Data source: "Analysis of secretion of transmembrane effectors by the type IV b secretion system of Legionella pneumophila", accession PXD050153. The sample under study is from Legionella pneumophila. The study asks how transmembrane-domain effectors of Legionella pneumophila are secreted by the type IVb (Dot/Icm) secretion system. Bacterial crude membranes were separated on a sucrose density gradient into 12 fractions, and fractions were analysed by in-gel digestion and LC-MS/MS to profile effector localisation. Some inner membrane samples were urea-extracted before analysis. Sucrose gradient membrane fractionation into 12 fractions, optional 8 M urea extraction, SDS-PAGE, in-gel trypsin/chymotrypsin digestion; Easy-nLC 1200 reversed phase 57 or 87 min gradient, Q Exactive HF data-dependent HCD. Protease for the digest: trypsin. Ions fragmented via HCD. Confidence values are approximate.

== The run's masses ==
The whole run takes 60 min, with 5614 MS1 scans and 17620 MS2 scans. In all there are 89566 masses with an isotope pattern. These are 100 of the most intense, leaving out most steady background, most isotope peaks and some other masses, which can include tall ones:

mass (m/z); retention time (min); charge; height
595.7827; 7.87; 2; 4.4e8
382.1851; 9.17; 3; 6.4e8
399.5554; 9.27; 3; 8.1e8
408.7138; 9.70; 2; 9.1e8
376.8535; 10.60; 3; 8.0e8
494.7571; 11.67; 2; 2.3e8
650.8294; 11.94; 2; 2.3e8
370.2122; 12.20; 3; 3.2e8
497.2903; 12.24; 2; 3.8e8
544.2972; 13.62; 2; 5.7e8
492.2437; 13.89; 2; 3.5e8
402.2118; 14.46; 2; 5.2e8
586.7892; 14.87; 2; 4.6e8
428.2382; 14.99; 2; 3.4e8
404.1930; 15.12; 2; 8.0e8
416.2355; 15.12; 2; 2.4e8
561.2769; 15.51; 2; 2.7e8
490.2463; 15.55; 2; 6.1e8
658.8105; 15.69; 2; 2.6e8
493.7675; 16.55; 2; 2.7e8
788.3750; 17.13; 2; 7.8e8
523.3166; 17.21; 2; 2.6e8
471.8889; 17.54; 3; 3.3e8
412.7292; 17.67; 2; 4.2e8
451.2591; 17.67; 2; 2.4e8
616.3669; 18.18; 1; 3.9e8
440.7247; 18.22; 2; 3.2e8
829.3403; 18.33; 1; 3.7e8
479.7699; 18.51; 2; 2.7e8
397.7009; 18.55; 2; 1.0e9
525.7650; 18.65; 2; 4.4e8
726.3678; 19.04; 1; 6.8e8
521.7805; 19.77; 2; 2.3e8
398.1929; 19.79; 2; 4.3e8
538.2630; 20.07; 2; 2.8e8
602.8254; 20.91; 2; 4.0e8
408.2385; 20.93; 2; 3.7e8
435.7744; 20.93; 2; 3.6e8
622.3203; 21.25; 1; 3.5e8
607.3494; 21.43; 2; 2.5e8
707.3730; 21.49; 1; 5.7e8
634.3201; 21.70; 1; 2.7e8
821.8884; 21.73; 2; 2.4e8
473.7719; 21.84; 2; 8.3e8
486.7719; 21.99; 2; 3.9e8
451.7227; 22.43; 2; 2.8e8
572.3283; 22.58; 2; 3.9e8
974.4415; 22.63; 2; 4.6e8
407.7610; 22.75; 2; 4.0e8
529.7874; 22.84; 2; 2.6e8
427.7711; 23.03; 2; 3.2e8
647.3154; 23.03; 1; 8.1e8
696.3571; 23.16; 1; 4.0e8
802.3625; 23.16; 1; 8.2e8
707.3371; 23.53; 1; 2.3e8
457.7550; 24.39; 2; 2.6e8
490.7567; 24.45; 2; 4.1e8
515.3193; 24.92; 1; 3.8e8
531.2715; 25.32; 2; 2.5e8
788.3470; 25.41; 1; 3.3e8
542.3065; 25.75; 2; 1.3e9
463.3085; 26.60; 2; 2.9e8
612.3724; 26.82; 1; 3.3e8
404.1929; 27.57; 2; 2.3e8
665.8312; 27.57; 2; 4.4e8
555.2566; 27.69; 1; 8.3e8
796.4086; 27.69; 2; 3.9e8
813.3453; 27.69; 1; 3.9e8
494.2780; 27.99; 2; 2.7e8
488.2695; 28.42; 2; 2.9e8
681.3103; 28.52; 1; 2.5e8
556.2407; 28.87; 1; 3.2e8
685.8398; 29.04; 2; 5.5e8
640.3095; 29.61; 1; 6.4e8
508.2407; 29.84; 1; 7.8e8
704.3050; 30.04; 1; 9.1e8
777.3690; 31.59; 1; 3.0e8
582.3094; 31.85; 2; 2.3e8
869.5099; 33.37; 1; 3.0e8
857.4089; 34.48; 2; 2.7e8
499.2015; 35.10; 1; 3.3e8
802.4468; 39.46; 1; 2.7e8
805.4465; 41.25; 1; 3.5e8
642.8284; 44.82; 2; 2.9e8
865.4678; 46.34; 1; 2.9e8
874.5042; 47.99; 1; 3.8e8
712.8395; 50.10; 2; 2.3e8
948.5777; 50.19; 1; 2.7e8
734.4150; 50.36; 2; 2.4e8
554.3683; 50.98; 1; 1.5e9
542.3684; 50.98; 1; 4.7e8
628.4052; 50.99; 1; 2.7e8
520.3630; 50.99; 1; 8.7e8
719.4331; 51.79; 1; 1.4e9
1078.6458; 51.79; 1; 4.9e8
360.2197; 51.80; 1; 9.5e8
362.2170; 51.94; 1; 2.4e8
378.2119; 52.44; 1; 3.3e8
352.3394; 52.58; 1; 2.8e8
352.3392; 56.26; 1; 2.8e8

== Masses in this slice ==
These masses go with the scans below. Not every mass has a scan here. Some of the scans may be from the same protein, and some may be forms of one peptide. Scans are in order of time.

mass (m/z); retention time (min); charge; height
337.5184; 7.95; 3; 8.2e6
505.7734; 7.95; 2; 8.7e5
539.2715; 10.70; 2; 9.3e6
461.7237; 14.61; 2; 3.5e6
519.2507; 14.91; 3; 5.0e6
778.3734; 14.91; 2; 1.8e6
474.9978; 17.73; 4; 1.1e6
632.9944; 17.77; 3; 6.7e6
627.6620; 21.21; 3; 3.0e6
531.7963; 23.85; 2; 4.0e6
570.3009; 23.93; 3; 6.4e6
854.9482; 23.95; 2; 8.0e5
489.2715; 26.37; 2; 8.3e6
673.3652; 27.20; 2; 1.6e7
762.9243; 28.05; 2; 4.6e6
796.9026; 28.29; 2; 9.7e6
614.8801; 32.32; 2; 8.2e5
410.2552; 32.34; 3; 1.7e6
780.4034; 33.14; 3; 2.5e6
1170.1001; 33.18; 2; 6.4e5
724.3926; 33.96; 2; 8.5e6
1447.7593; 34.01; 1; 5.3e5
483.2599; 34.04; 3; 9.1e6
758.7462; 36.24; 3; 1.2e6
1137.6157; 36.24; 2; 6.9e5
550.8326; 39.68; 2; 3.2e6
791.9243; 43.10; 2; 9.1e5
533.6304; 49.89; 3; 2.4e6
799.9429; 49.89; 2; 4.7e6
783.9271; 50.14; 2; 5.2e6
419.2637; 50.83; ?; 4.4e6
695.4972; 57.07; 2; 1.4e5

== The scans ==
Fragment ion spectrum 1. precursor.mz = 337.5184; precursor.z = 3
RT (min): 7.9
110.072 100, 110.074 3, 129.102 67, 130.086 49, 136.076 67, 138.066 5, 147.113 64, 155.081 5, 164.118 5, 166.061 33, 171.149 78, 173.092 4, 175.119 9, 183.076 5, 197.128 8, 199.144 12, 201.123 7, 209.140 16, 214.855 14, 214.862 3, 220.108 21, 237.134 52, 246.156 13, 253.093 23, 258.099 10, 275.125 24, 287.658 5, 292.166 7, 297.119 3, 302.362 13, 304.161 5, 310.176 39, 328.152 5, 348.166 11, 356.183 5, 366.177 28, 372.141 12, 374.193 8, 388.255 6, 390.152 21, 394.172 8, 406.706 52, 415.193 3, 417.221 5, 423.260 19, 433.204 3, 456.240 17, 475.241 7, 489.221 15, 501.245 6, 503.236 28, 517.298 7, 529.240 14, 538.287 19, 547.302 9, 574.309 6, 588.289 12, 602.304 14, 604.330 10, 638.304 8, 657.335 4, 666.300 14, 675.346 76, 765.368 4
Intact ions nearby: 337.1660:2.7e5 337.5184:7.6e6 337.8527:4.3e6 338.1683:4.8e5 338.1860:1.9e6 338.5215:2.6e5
Fragment assignments:
- 147.113: y1
- 310.176: y2
- 423.260: y3
- 538.287: y4
- 675.346: y5
- 406.706: y6(2+)
- 456.240: y7(2+)
- 199.144: b2
- 237.134: b4(2+)
- 588.289: b5
- 129.102: y1-H2O
- 130.086: y1-NH3
- 292.166: y2-H2O
- 657.335: y5-H2O
- 171.149: a2
- 253.093: HD internal
- 275.125: HH internal
- 366.177: HDI internal
- 374.193: VHH internal
- 390.152: HHD internal
- 489.221: VHHD internal
- 503.236: HHDI internal
- 529.240: HDIY internal
- 110.072: imm(H)
- 136.076: imm(Y)
Sequence: VVHHDIYK
Probability correct: 99%

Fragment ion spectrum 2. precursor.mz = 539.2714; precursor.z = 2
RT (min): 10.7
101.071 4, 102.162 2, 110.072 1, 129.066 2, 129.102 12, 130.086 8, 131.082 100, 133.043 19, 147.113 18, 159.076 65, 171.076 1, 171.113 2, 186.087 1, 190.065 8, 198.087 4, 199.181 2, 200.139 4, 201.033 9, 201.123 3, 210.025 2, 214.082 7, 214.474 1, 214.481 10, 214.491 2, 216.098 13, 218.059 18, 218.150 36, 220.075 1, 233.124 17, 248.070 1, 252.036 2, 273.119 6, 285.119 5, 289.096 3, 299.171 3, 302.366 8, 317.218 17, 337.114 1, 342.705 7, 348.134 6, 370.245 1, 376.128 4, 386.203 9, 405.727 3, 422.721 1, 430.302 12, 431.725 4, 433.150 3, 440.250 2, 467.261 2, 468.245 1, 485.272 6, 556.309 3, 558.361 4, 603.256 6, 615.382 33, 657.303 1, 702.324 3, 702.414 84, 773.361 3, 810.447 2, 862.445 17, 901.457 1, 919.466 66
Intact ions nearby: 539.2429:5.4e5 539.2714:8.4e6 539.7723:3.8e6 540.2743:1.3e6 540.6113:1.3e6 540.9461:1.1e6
Fragment assignments:
- 147.113: y1
- 218.150: y2
- 317.218: y3
- 430.302: y4
- 558.361: y5
- 615.382: y6
- 702.414: y7
- 862.445: y8
- 431.725: y8(2+)
- 919.466: y9
- 159.076: b2
- 216.098: b3
- 376.128: b4
- 129.102: y1-H2O
- 130.086: y1-NH3
- 200.139: y2-H2O
- 201.123: y2-NH3
- 342.705: y7-H2O(2+)
- 422.721: y8-H2O(2+)
- 901.457: y9-H2O
- 198.087: b3-H2O
- 131.082: a2
- 348.134: a4
- 129.066: AG internal
- 171.113: VA internal
- 186.087: GQ internal
- 190.065: GC(cam)-CO internal
- 218.059: GC(cam) internal
- 220.075: C(cam)S-CO internal
- 248.070: C(cam)S internal
- 273.119: SGQ internal
- 289.096: AGC(cam) internal
- 299.171: GQL internal
- 386.203: SGQL internal
- 433.150: C(cam)SGQ internal
- 101.071: imm(Q)
- 133.043: imm(C(cam))
Sequence: SAGC(cam)SGQLVAK
Probability correct: 99%

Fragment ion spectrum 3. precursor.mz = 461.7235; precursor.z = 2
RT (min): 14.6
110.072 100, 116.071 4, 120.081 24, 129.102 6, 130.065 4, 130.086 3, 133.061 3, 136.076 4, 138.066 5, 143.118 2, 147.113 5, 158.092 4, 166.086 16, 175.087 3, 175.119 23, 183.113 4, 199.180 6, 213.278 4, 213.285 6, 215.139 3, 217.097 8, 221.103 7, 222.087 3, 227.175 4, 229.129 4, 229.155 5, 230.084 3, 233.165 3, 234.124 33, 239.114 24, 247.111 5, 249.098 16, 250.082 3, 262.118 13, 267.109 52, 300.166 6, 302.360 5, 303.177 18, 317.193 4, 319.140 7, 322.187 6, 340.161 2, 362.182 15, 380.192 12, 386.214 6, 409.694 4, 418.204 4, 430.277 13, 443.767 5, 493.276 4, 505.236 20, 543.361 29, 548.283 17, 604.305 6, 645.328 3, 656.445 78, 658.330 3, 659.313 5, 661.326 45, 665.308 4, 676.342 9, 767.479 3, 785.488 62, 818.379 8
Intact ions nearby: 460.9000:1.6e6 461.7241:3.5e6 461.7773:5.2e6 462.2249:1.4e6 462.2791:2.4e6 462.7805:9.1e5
Fragment assignments:
- 175.119: y1
- 303.177: y3
- 604.305: y6
- 661.326: y7
- 262.118: b2
- 319.140: b3
- 418.204: b4
- 505.236: b5
- 158.092: y1-NH3
- 234.124: a2
- 120.081: imm(F)
Sequence: NFGVSDAGR
Probability correct: 99%

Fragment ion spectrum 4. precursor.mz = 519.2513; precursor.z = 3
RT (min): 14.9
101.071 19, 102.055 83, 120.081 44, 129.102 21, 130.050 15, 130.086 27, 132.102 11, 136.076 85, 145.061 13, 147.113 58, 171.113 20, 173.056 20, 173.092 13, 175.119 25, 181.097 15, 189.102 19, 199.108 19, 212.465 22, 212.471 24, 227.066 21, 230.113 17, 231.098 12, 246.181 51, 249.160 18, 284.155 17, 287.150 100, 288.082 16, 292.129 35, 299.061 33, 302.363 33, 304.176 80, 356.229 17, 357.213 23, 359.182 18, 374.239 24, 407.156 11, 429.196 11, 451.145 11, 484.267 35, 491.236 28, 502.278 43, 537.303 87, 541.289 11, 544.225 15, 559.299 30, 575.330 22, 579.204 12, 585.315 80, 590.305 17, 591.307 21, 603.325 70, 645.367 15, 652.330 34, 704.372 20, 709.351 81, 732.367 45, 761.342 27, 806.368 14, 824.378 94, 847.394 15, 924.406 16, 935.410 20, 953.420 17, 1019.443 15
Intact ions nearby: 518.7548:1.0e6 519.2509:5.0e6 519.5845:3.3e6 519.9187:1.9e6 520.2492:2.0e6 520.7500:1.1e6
Fragment assignments:
- 147.113: y1
- 246.181: y2
- 374.239: y3
- 537.303: y4
- 652.330: y5
- 709.351: y6
- 824.378: y7
- 953.420: y8
- 304.176: b2
- 502.278: b4
- 603.325: b5
- 732.367: b6
- 847.394: b7
- 1019.443: b9
- 129.102: y1-H2O
- 130.086: y1-NH3
- 356.229: y3-H2O
- 357.213: y3-NH3
- 806.368: y7-H2O
- 935.410: y8-H2O
- 287.150: b2-NH3
- 484.267: b4-H2O
- 585.315: b5-H2O
- 575.330: a5
- 704.372: a6
- 145.061: DG-CO internal
- 171.113: PT-CO internal
- 173.056: DG internal
- 181.097: PT-H2O internal
- 199.108: PT internal
- 231.098: TE internal
- 288.082: DGD internal
- 292.129: YQ internal
- 407.156: DYQ internal
- 429.196: PTTE internal
- 451.145: DGDY internal
- 544.225: PTTED internal
- 101.071: imm(Q)
- 102.055: imm(E)
- 120.081: imm(F)
- 136.076: imm(Y)
Sequence: FRPTTEDGDYQVK
Probability correct: 99%

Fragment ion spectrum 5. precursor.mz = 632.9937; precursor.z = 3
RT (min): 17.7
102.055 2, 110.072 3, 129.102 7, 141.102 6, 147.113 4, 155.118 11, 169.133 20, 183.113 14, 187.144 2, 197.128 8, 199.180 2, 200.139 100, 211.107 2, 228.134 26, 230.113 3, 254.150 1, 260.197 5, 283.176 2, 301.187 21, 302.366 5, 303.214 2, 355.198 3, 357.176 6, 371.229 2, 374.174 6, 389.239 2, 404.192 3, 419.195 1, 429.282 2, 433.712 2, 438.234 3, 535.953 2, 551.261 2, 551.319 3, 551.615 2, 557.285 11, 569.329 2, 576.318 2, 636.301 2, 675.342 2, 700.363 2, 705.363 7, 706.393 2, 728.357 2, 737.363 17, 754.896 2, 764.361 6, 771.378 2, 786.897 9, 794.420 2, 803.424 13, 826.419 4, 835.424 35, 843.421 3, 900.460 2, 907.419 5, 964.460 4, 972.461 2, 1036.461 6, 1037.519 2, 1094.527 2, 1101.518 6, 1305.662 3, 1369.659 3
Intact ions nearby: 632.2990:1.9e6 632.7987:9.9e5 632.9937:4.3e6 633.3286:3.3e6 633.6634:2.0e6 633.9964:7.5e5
Fragment assignments:
- 147.113: y1
- 301.187: y3
- 429.282: y4
- 576.318: y5
- 705.363: y6
- 964.460: y8
- 1101.518: y9
- 551.261: y9(2+)
- 737.363: y13(2+)
- 786.897: y14(2+)
- 835.424: y15(2+)
- 557.285: y15(3+)
- 228.134: b2
- 129.102: y1-H2O
- 283.176: y3-H2O
- 900.460: y8-CH4SO
- 1037.519: y9-CH4SO
- 728.357: y13-H2O(2+)
- 754.896: y14-CH4SO(2+)
- 803.424: y15-CH4SO(2+)
- 826.419: y15-H2O(2+)
- 211.107: b2-NH3
- 200.139: a2
- 169.133: PV-CO internal
- 197.128: PV internal
- 254.150: PVG internal
- 355.198: PVGT internal
- 569.329: PVGTTI internal
- 102.055: imm(E)
- 110.072: imm(H)
Sequence: NIPVGTTIHC(cam)VEM(ox)KPGK
Probability correct: 99%

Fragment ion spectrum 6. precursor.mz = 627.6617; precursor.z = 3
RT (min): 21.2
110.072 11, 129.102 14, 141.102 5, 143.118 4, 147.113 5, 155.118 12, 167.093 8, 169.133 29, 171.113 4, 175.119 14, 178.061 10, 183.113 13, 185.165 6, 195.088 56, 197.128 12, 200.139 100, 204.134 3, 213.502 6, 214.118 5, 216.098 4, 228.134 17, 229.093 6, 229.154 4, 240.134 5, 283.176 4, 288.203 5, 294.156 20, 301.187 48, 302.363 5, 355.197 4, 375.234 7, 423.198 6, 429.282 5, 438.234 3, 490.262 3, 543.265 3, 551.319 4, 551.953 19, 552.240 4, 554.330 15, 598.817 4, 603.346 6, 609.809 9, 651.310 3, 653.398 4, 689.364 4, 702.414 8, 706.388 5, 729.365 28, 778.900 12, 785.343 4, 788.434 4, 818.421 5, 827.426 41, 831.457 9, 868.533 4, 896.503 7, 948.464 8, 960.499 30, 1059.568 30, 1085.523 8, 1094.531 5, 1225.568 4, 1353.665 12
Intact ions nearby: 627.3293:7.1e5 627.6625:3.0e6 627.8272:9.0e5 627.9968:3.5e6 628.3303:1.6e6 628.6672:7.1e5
Relative to scan 5, this peptide measures about 16.00 Da lighter. Recurring here: that scan's b2, y1, y3 and y4. Shifted by that mass, divided by the ion's charge: scan 5's y6 to 689.364, y8 to 948.464, y9 to 1085.523, y9(2+) to 543.265, y13(2+) to 729.365.
Fragment assignments:
- 147.113: y1
- 204.134: y2
- 301.187: y3
- 429.282: y4
- 689.364: y6
- 788.434: y7
- 948.464: y8
- 1085.523: y9
- 543.265: y9(2+)
- 729.365: y13(2+)
- 778.900: y14(2+)
- 827.426: y15(2+)
- 551.953: y15(3+)
- 228.134: b2
- 129.102: y1-H2O
- 283.176: y3-H2O
- 818.421: y15-H2O(2+)
- 200.139: a2
- 355.197: PVGT internal
- 110.072: imm(H)
Sequence: NIPVGTTIHC(cam)VEMKPGK
Probability correct: 99%

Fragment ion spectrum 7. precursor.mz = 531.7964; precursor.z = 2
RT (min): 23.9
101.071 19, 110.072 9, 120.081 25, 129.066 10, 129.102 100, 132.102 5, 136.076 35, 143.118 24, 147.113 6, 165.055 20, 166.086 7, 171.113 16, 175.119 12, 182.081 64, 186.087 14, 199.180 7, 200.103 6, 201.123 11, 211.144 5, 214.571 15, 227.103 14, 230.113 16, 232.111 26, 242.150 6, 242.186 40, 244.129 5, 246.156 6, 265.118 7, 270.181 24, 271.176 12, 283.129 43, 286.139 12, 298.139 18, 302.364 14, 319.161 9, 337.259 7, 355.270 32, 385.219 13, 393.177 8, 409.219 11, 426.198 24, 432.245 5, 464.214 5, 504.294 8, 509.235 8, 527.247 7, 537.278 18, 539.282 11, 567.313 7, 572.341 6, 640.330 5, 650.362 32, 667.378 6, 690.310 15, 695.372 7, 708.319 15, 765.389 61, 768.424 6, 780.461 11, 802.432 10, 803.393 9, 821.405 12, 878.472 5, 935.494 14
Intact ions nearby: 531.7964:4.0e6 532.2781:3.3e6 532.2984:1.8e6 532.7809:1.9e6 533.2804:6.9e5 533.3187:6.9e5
Fragment assignments:
- 182.081: y1
- 283.129: y2
- 708.319: y6
- 821.405: y7
- 242.186: b2
- 355.270: b3
- 780.461: b7
- 265.118: y2-H2O
- 393.177: y3-H2O
- 464.214: y4-H2O
- 690.310: y6-H2O
- 803.393: y7-H2O
- 337.259: b3-H2O
- 298.139: PEA internal
- 426.198: PEAQ internal
- 527.247: PEAQT internal
- 101.071: imm(Q)
- 136.076: imm(Y)
Sequence: IKIPEAQTY
Probability correct: 95%

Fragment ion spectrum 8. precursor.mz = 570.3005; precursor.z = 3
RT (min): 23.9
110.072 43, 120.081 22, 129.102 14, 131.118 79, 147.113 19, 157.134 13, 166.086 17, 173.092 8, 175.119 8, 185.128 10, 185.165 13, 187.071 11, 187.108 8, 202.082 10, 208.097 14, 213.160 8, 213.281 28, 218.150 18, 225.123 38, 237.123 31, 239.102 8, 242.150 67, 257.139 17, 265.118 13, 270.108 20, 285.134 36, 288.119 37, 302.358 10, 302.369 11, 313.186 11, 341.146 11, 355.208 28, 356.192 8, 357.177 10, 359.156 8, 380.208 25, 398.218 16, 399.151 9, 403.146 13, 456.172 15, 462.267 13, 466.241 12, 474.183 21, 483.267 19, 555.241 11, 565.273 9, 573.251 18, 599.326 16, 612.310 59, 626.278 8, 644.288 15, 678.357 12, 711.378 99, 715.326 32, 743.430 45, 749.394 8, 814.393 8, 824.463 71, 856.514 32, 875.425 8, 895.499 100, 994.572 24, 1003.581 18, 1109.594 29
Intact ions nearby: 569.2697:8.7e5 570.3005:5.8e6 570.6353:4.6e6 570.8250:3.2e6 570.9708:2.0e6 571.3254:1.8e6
Fragment assignments:
- 147.113: y1
- 218.150: y2
- 355.208: y3
- 483.267: y4
- 612.310: y5
- 711.378: y6
- 356.192: y6(2+)
- 824.463: y7
- 895.499: y8
- 994.572: y9
- 1109.594: y10
- 242.150: b2
- 313.186: b3
- 715.326: b7
- 814.393: b8
- 129.102: y1-H2O
- 466.241: y4-NH3
- 225.123: b2-NH3
- 157.134: AI-CO internal
- 173.092: TA internal
- 185.128: AI internal
- 185.165: IV-CO internal
- 187.071: AD internal
- 213.160: IV internal
- 270.108: ADT-H2O internal
- 288.119: ADT internal
- 357.177: VEQ internal
- 359.156: ADTA internal
- 403.146: DTAD internal
- 110.072: imm(H)
Sequence: LQADTADVAIVEQHAK
Probability correct: 99%
Likely also present: HFIPLSEVAK, 2+, precursor 570.82. Ions: b2 285.134, b3 398.218, y7 743.430, y8 856.514, y9 1003.581

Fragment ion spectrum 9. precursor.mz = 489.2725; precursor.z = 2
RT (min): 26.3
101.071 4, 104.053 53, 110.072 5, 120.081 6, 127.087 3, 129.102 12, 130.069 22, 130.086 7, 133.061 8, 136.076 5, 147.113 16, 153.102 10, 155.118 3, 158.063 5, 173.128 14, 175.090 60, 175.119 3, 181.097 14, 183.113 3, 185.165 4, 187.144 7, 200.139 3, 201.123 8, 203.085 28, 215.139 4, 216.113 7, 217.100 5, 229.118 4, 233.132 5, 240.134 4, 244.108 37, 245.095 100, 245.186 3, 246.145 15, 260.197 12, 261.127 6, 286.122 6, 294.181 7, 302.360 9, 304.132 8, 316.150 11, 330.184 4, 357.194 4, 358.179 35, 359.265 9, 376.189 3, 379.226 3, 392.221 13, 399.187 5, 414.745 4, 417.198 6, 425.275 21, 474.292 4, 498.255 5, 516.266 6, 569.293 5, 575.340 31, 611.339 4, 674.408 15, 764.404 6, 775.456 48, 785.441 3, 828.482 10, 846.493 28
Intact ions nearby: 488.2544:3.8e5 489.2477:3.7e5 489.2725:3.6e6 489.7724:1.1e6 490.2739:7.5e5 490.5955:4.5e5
Fragment assignments:
- 147.113: y1
- 260.197: y2
- 359.265: y3
- 474.292: y4
- 575.340: y5
- 674.408: y6
- 775.456: y7
- 846.493: y8
- 203.085: b2
- 304.132: b3
- 129.102: y1-H2O
- 130.086: y1-NH3
- 379.226: y7-H2O(2+)
- 828.482: y8-H2O
- 414.745: y8-H2O(2+)
- 286.122: b3-H2O
- 175.090: a2
- 173.128: TV-CO internal
- 183.113: TV-H2O internal
- 201.123: TV internal
- 316.150: VTD internal
- 417.198: TVTD internal
- 104.053: imm(M)
Sequence: MATVTDVLK
Probability correct: 99%

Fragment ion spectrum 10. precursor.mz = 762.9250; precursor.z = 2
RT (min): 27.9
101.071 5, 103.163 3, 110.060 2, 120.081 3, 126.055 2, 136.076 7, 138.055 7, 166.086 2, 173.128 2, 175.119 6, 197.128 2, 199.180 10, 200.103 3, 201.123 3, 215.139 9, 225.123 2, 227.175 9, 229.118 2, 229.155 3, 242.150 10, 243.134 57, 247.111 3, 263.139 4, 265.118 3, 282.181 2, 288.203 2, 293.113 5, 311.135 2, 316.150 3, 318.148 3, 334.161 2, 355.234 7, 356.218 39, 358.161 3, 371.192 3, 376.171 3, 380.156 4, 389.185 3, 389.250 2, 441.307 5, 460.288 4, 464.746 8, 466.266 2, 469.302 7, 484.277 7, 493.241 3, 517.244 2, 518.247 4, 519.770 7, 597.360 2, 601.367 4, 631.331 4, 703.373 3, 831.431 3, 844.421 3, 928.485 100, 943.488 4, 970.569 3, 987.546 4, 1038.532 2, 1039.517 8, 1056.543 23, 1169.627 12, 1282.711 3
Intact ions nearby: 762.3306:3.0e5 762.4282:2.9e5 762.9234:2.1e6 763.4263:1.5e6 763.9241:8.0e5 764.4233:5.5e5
Fragment assignments:
- 175.119: y1
- 288.203: y2
- 389.250: y3
- 460.288: y4
- 703.373: y6
- 831.431: y7
- 928.485: y8
- 464.746: y8(2+)
- 1056.543: y9
- 1169.627: y10
- 1282.711: y11
- 243.134: b2
- 356.218: b3
- 469.302: b4
- 597.360: b5
- 1038.532: y9-H2O
- 1039.517: y9-NH3
- 519.770: y9-H2O(2+)
- 225.123: b2-H2O
- 215.139: a2
- 441.307: a4
- 199.180: II-CO internal
- 227.175: II internal
- 242.150: IQ internal
- 355.234: IIQ internal
- 484.277: EIIQ internal
- 101.071: imm(Q)
Sequence: LEIIQPQNEATIR
Probability correct: 99%

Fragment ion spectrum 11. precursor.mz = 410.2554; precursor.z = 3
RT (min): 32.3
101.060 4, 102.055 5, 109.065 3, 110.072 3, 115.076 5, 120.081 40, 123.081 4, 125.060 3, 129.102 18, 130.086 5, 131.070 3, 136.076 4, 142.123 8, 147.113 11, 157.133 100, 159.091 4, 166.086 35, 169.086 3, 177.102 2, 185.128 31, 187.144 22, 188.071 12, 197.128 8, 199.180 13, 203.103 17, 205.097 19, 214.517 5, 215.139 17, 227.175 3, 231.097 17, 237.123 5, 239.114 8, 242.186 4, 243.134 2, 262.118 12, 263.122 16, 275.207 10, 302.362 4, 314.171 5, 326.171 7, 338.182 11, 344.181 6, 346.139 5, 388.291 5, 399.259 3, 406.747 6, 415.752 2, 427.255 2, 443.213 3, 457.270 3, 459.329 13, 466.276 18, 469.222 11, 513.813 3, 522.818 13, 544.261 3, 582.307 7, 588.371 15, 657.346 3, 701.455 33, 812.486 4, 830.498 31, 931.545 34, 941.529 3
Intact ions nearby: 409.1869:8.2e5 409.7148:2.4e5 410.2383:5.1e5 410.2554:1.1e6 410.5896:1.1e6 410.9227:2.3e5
Fragment assignments:
- 147.113: y1
- 275.207: y2
- 388.291: y3
- 459.329: y4
- 588.371: y5
- 701.455: y6
- 830.498: y7
- 415.752: y7(2+)
- 931.545: y8
- 466.276: y8(2+)
- 522.818: y9(2+)
- 185.128: b2
- 399.259: b4
- 129.102: y1-H2O
- 130.086: y1-NH3
- 812.486: y7-H2O
- 406.747: y7-H2O(2+)
- 457.270: y8-H2O(2+)
- 513.813: y9-H2O(2+)
- 157.133: a2
- 187.144: IT-CO internal
- 197.128: IT-H2O internal
- 199.180: LI-CO internal
- 203.103: TE-CO internal
- 215.139: IT internal
- 227.175: LI internal
- 231.097: TE internal
- 242.186: LK internal
- 243.134: EL internal
- 314.171: LEA internal
- 326.171: ITE-H2O internal
- 344.181: ITE internal
- 427.255: LEAL internal
- 443.213: ELEA internal
- 102.055: imm(E)
Sequence: ALITELEALKK
Probability correct: 99%

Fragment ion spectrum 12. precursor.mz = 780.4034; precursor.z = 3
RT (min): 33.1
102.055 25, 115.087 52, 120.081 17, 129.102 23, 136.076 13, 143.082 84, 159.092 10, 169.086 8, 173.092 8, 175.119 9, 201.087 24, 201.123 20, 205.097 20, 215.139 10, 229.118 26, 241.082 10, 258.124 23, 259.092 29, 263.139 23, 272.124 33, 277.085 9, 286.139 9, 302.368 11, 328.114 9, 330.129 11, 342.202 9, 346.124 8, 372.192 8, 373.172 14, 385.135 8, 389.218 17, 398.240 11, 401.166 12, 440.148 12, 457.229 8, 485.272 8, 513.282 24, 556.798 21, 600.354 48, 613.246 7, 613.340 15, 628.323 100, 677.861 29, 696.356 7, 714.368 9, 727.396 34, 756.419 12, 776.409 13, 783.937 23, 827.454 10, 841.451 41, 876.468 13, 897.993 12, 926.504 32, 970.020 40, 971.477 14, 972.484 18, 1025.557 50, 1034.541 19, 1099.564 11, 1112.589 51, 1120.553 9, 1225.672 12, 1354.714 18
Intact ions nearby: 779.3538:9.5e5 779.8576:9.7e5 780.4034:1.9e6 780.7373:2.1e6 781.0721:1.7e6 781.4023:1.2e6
Fragment assignments:
- 175.119: y1
- 628.323: y5
- 756.419: y6
- 827.454: y7
- 1025.557: y9
- 513.282: y9(2+)
- 1112.589: y10
- 556.798: y10(2+)
- 1225.672: y11
- 613.340: y11(2+)
- 1354.714: y12
- 677.861: y12(2+)
- 727.396: y13(2+)
- 783.937: y14(2+)
- 841.451: y15(2+)
- 897.993: y16(2+)
- 926.504: y17(2+)
- 970.020: y18(2+)
- 1034.541: y19(2+)
- 143.082: b2
- 272.124: b3
- 401.166: b4
- 115.087: a2
- 373.172: a4
- 173.092: TA internal
- 201.087: AE internal
- 201.123: IS internal
- 229.118: LD internal
- 241.082: EE-H2O internal
- 259.092: EE internal
- 286.139: GLD internal
- 328.114: EES-H2O internal
- 330.129: AEE internal
- 342.202: LDL internal
- 346.124: EES internal
- 398.240: PTAK internal
- 457.229: DLVE internal
- 102.055: imm(E)
Sequence: AAEESGLDLVEISPTAKPPVC(cam)R
Probability correct: 99%

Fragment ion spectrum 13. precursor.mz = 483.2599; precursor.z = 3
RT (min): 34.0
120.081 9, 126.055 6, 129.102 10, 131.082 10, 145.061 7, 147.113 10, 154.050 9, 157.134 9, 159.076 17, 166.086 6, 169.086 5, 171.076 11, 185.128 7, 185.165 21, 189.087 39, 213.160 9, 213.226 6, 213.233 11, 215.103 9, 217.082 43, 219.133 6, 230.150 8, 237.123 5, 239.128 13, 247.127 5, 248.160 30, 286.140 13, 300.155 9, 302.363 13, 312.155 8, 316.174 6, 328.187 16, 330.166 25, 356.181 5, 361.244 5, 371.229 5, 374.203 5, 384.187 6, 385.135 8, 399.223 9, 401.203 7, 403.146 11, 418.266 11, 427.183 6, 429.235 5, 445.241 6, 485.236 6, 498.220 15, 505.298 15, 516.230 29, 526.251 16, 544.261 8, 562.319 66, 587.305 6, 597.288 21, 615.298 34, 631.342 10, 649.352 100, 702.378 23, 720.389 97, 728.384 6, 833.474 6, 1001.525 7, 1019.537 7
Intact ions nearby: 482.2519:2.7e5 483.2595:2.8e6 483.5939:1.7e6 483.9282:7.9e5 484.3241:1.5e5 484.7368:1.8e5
Fragment assignments:
- 147.113: y1
- 248.160: y2
- 361.244: y3
- 418.266: y4
- 505.298: y5
- 562.319: y6
- 649.352: y7
- 720.389: y8
- 833.474: y9
- 1019.537: y11
- 217.082: b2
- 330.166: b3
- 429.235: b4
- 544.261: b5
- 615.298: b6
- 728.384: b7
- 129.102: y1-H2O
- 230.150: y2-H2O
- 631.342: y7-H2O
- 316.174: y7-H2O(2+)
- 702.378: y8-H2O
- 1001.525: y11-H2O
- 312.155: b3-H2O
- 526.251: b5-H2O
- 597.288: b6-H2O
- 189.087: a2
- 587.305: a6
- 131.082: AS-CO internal
- 145.061: SG internal
- 157.134: AI-CO internal
- 159.076: AS internal
- 185.128: AI internal
- 185.165: LV-CO internal
- 213.160: LV internal
- 215.103: VD internal
- 286.140: VDA internal
- 300.155: DAI internal
- 328.187: LVD internal
- 399.223: LVDA internal
Sequence: SELVDAIASGSGLTK
Probability correct: 99%

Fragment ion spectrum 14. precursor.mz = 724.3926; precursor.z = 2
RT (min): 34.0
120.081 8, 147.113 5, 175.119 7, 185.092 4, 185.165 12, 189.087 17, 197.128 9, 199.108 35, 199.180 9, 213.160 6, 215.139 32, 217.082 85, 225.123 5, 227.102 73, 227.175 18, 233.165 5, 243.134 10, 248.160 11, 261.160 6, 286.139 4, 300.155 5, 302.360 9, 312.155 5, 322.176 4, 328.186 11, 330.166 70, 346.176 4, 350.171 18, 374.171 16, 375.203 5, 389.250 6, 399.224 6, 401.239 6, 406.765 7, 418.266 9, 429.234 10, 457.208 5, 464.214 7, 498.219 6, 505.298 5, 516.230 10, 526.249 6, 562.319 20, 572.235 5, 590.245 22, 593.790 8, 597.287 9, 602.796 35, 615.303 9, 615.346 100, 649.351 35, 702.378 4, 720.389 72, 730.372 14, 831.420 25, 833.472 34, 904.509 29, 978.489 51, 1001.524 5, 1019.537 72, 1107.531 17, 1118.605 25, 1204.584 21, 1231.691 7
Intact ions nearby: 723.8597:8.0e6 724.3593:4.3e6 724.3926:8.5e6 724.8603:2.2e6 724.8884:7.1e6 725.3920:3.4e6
Same neutral mass as scan 13, at another charge and at about the same time. The peaks in common include scan 13's y2, y4, y5, y6, y7, y8, y9 and y11.
Fragment assignments:
- 147.113: y1
- 248.160: y2
- 418.266: y4
- 505.298: y5
- 562.319: y6
- 649.351: y7
- 720.389: y8
- 833.472: y9
- 904.509: y10
- 1019.537: y11
- 1118.605: y12
- 1231.691: y13
- 217.082: b2
- 330.166: b3
- 429.234: b4
- 615.303: b6
- 401.239: y4-NH3
- 702.378: y8-H2O
- 1001.524: y11-H2O
- 312.155: b3-H2O
- 526.249: b5-H2O
- 597.287: b6-H2O
- 189.087: a2
- 185.165: LV-CO internal
- 197.128: LT-H2O internal
- 213.160: LV internal
- 215.139: LT internal
- 225.123: EL-H2O internal
- 243.134: EL internal
- 286.139: VDA internal
- 300.155: DAI internal
- 328.186: LVD internal
- 399.224: LVDA internal
Sequence: SELVDAIASGSGLTK
Probability correct: 90%

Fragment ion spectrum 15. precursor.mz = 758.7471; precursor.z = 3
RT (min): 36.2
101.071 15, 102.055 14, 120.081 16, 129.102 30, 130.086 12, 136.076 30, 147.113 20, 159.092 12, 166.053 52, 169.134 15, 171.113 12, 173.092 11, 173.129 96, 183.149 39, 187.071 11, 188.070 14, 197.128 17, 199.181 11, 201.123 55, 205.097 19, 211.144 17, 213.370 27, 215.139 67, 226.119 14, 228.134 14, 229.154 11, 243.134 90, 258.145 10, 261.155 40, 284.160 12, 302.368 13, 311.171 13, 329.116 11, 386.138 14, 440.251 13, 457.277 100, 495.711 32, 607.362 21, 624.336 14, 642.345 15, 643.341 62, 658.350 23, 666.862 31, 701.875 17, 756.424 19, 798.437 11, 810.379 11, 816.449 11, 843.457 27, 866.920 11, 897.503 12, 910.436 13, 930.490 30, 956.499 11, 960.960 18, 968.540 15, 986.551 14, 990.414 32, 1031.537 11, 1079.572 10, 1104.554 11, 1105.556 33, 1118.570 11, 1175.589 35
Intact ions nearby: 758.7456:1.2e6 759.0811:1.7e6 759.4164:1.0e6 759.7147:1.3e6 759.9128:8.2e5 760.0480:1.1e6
Fragment assignments:
- 147.113: y1
- 261.155: y2
- 457.277: y4
- 643.341: y6
- 756.424: y7
- 843.457: y8
- 930.490: y9
- 1031.537: y10
- 1118.570: y11
- 1175.589: y12
- 201.123: b2
- 258.145: b3
- 816.449: b9
- 986.551: b11
- 129.102: y1-H2O
- 130.086: y1-NH3
- 440.251: y4-NH3
- 642.345: b7-H2O
- 798.437: b9-H2O
- 897.503: b10-H2O
- 968.540: b11-H2O
- 173.129: a2
- 169.134: PV-CO internal
- 171.113: VA internal
- 187.071: GE internal
- 197.128: PV internal
- 228.134: GVA internal
- 311.171: PVN internal
- 102.055: imm(E)
Sequence: TVGTTTVVGVAIGSTSSIGEPVNK
Probability correct: 99%

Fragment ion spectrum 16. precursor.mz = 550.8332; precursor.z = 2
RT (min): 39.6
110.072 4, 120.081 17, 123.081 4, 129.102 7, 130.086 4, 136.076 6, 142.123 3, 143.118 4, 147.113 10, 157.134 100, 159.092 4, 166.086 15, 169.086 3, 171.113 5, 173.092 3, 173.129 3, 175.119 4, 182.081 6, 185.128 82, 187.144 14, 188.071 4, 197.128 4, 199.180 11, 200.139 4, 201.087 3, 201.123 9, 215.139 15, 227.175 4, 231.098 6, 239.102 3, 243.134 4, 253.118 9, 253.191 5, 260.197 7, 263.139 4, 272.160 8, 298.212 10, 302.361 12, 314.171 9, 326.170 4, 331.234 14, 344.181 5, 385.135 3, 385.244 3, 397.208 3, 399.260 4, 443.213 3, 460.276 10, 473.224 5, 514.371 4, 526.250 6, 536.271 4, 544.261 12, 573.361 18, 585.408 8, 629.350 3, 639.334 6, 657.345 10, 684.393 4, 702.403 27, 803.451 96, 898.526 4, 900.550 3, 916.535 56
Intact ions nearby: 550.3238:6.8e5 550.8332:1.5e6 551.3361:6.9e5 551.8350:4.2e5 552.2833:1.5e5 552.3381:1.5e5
Compared with scan 11, the neutral mass is about 128.09 Da lighter. Recurring here: scan 11's b2, b4 and y1. Shifted by that mass: scan 11's y3 to 260.197 (y2 here), y4 to 331.234 (y3 here), y5 to 460.276 (y4 here), y6 to 573.361 (y5 here), y7 to 702.403 (y6 here).
Fragment assignments:
- 147.113: y1
- 260.197: y2
- 331.234: y3
- 460.276: y4
- 573.361: y5
- 702.403: y6
- 803.451: y7
- 916.535: y8
- 185.128: b2
- 298.212: b3
- 399.260: b4
- 129.102: y1-H2O
- 130.086: y1-NH3
- 684.393: y6-H2O
- 898.526: y8-H2O
- 157.134: a2
- 173.092: EA-CO internal
- 187.144: IT-CO internal
- 197.128: IT-H2O internal
- 199.180: LI-CO internal
- 201.087: EA internal
- 215.139: IT internal
- 227.175: LI internal
- 231.098: TE internal
- 243.134: EL internal
- 314.171: LEA internal
- 326.170: ITE-H2O internal
- 344.181: ITE internal
- 443.213: ELEA internal
- 473.224: TELE internal
Sequence: ALITELEALK
Probability correct: 99%

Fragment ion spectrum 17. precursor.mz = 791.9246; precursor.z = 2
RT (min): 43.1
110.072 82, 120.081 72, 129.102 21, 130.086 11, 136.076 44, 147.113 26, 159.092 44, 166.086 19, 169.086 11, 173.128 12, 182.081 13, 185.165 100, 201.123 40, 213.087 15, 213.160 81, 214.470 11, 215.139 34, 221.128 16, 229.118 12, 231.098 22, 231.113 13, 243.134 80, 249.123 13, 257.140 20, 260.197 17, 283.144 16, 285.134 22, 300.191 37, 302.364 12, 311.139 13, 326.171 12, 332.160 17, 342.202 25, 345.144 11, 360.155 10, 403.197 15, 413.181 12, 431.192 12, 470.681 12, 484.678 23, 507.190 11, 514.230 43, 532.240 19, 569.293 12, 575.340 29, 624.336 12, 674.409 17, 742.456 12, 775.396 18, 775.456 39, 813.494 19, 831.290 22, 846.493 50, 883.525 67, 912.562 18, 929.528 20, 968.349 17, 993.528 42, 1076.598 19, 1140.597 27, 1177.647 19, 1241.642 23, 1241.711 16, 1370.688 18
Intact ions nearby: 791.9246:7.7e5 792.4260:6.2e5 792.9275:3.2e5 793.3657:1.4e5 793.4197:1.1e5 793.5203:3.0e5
Compared with scan 9, this peptide measures about 605.30 Da heavier. The peaks in common include scan 9's y1, y2, y5, y6, y7 and y8.
Fragment assignments:
- 147.113: y1
- 260.197: y2
- 575.340: y5
- 674.409: y6
- 775.456: y7
- 846.493: y8
- 993.528: y9
- 1140.597: y10
- 1241.642: y11
- 1370.688: y12
- 213.160: b2
- 342.202: b3
- 129.102: y1-H2O
- 130.086: y1-NH3
- 929.528: y9-CH4SO
- 1076.598: y10-CH4SO
- 1177.647: y11-CH4SO
- 185.165: a2
- 120.081: imm(F)
Sequence: VLETFM(ox)ATVTDVLK
Probability correct: 99%

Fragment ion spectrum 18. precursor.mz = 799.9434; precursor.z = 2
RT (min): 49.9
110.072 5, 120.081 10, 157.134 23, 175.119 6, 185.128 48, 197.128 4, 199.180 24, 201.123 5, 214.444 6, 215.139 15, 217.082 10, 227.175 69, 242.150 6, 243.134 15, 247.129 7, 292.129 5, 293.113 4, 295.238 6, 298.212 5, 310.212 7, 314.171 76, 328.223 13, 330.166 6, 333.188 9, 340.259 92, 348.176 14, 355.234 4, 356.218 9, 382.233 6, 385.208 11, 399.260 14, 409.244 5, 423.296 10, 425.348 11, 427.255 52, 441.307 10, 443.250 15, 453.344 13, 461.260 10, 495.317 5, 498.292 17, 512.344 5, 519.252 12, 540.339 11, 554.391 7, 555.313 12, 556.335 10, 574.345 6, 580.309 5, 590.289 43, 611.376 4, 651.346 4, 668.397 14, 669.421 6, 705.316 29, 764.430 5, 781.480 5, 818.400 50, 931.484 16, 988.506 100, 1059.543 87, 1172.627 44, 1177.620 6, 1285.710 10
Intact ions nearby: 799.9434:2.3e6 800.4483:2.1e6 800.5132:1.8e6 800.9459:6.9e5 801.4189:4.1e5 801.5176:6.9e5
Fragment assignments:
- 175.119: y1
- 333.188: y3
- 519.252: y5
- 590.289: y6
- 705.316: y7
- 818.400: y8
- 931.484: y9
- 988.506: y10
- 1059.543: y11
- 1172.627: y12
- 1285.710: y13
- 185.128: b2
- 314.171: b3
- 427.255: b4
- 540.339: b5
- 611.376: b6
- 668.397: b7
- 781.480: b8
- 409.244: b4-H2O
- 157.134: a2
- 399.260: a4
- 512.344: a5
- 199.180: II-CO internal
- 215.139: LE-CO internal
- 217.082: ES internal
- 227.175: II internal
- 242.150: IAG internal
- 243.134: LE internal
- 298.212: IIA internal
- 355.234: IIAG internal
- 356.218: LEI internal
Sequence: ALEIIAGILDAGESAR
Probability correct: 99%

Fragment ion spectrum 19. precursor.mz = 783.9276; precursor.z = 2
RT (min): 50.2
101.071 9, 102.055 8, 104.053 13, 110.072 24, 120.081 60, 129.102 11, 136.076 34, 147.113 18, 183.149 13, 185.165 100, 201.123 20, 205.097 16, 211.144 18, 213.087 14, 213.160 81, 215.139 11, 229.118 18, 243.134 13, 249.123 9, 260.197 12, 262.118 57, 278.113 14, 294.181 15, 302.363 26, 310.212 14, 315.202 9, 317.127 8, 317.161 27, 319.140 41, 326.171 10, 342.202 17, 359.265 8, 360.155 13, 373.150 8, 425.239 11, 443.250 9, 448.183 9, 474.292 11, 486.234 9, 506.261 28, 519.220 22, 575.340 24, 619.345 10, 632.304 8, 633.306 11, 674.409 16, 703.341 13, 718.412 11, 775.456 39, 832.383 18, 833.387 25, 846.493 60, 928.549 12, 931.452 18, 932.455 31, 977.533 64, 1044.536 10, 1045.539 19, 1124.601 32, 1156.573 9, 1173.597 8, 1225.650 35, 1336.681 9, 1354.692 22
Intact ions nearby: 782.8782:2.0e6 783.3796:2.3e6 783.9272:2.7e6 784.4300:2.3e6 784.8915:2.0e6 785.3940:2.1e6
Compared with scan 17, the neutral mass is about 15.99 Da lighter. Recurring here: that scan's b2, b3, y1, y2, y5, y6, y7 and y8. Moved by the same mass: that scan's y9 to 977.533, y10 to 1124.601, y11 to 1225.650, y12 to 1354.692.
Fragment assignments:
- 147.113: y1
- 260.197: y2
- 359.265: y3
- 474.292: y4
- 575.340: y5
- 674.409: y6
- 775.456: y7
- 846.493: y8
- 977.533: y9
- 1124.601: y10
- 1225.650: y11
- 1354.692: y12
- 213.160: b2
- 342.202: b3
- 443.250: b4
- 129.102: y1-H2O
- 1336.681: y12-H2O
- 425.239: b4-H2O
- 703.341: b6-H2O
- 185.165: a2
- 201.123: TV internal
- 215.139: LE-CO internal
- 243.134: LE internal
- 249.123: TF internal
- 102.055: imm(E)
- 104.053: imm(M)
- 120.081: imm(F)
Sequence: VLETFMATVTDVLK
Probability correct: 99%

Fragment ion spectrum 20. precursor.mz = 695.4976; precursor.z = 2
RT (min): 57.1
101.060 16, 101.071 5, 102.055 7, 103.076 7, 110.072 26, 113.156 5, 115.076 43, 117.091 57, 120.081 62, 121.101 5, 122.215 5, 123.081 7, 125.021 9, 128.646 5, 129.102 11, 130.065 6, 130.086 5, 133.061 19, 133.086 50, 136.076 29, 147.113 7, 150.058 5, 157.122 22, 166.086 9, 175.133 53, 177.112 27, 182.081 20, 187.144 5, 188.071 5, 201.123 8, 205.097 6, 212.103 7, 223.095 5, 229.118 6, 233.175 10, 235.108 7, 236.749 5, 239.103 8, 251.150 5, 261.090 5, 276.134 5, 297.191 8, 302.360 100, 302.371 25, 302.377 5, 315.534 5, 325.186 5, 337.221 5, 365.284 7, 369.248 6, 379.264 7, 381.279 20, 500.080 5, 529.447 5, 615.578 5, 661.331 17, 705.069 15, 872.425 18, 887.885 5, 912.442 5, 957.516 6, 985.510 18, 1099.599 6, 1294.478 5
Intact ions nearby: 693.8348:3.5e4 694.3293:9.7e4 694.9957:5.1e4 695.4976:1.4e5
Fragment assignments: no ion series assigned
Sequence: unknown

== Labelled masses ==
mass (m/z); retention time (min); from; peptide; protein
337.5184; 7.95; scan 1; VVHHDIYK; rplB
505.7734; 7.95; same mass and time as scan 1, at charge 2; VVHHDIYK; rplB
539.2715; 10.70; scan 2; SAGC(cam)SGQLVAK; rplB
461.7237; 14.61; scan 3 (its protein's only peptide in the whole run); NFGVSDAGR; dppB (rests on one peptide)
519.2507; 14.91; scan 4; FRPTTEDGDYQVK; infC
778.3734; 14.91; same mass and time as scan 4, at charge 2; FRPTTEDGDYQVK; infC
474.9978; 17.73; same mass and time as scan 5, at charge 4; NIPVGTTIHC(cam)VEM(ox)KPGK; rplB
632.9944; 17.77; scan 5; NIPVGTTIHC(cam)VEM(ox)KPGK; rplB
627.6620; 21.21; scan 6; NIPVGTTIHC(cam)VEMKPGK; rplB
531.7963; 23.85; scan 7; IKIPEAQTY; DUF4124 domain-containing protein (A0A130Z8S3)
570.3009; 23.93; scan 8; LQADTADVAIVEQHAK; a variant or close relative of infC
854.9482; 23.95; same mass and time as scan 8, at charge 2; LQADTADVAIVEQHAK; a variant or close relative of infC
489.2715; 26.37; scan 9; MATVTDVLK; HU family DNA-binding protein (A0A131NB36)
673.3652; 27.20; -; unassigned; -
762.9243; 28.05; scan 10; LEIIQPQNEATIR; DUF4124 domain-containing protein (A0A130Z8S3)
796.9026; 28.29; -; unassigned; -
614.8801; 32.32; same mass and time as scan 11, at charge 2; ALITELEALKK; Pitrilysin family protein (A0AAP3HBE7)
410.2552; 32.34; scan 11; ALITELEALKK; Pitrilysin family protein (A0AAP3HBE7)
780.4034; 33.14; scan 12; AAEESGLDLVEISPTAKPPVC(cam)R; infC
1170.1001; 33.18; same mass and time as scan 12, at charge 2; AAEESGLDLVEISPTAKPPVC(cam)R; infC
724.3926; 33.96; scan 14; SELVDAIASGSGLTK; HU family DNA-binding protein (A0A131NB36)
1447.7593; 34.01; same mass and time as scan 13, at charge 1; SELVDAIASGSGLTK; HU family DNA-binding protein (A0A131NB36)
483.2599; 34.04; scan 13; SELVDAIASGSGLTK; HU family DNA-binding protein (A0A131NB36)
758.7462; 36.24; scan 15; TVGTTTVVGVAIGSTSSIGEPVNK; Porin family protein (A0AAN5PIP3)
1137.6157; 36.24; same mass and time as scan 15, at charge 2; TVGTTTVVGVAIGSTSSIGEPVNK; Porin family protein (A0AAN5PIP3)
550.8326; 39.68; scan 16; ALITELEALK; Pitrilysin family protein (A0AAP3HBE7)
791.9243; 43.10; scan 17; VLETFM(ox)ATVTDVLK; HU family DNA-binding protein (A0A131NB36)
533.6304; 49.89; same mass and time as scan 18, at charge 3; ALEIIAGILDAGESAR; Pitrilysin family protein (A0AAP3HBE7)
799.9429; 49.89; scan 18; ALEIIAGILDAGESAR; Pitrilysin family protein (A0AAP3HBE7)
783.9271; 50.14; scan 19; VLETFMATVTDVLK; HU family DNA-binding protein (A0A131NB36)
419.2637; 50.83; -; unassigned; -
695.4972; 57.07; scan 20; unassigned; -

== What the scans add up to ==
- Scans 1, 2, 5 and 6: 3 peptides of Large ribosomal subunit protein uL2 (rplB, Q5ZYP0). These scans cover residues 19-26, 134-150 and 157-167 of its 275 residues.
- Scans 4, 8 and 12: 3 peptides of Translation initiation factor IF-3 (infC, Q5X1H4) or of its close relatives.
- Scans 7 and 10: 2 peptides of DUF4124 domain-containing protein (JBK99_05370, A0A130Z8S3). These scans cover residues 44-52 and 81-93 of its 186 residues.
- Scans 9, 13, 14, 17 and 19: 3 peptides of HU family DNA-binding protein (C3928_09350, A0A131NB36). These scans cover residues 12-26 and 32-45 of its 100 residues.
- Scans 11, 16 and 18: 3 peptides of Pitrilysin family protein (O6C86_00385, A0AAP3HBE7). These scans cover residues 280-295 and 342-352 of its 441 residues.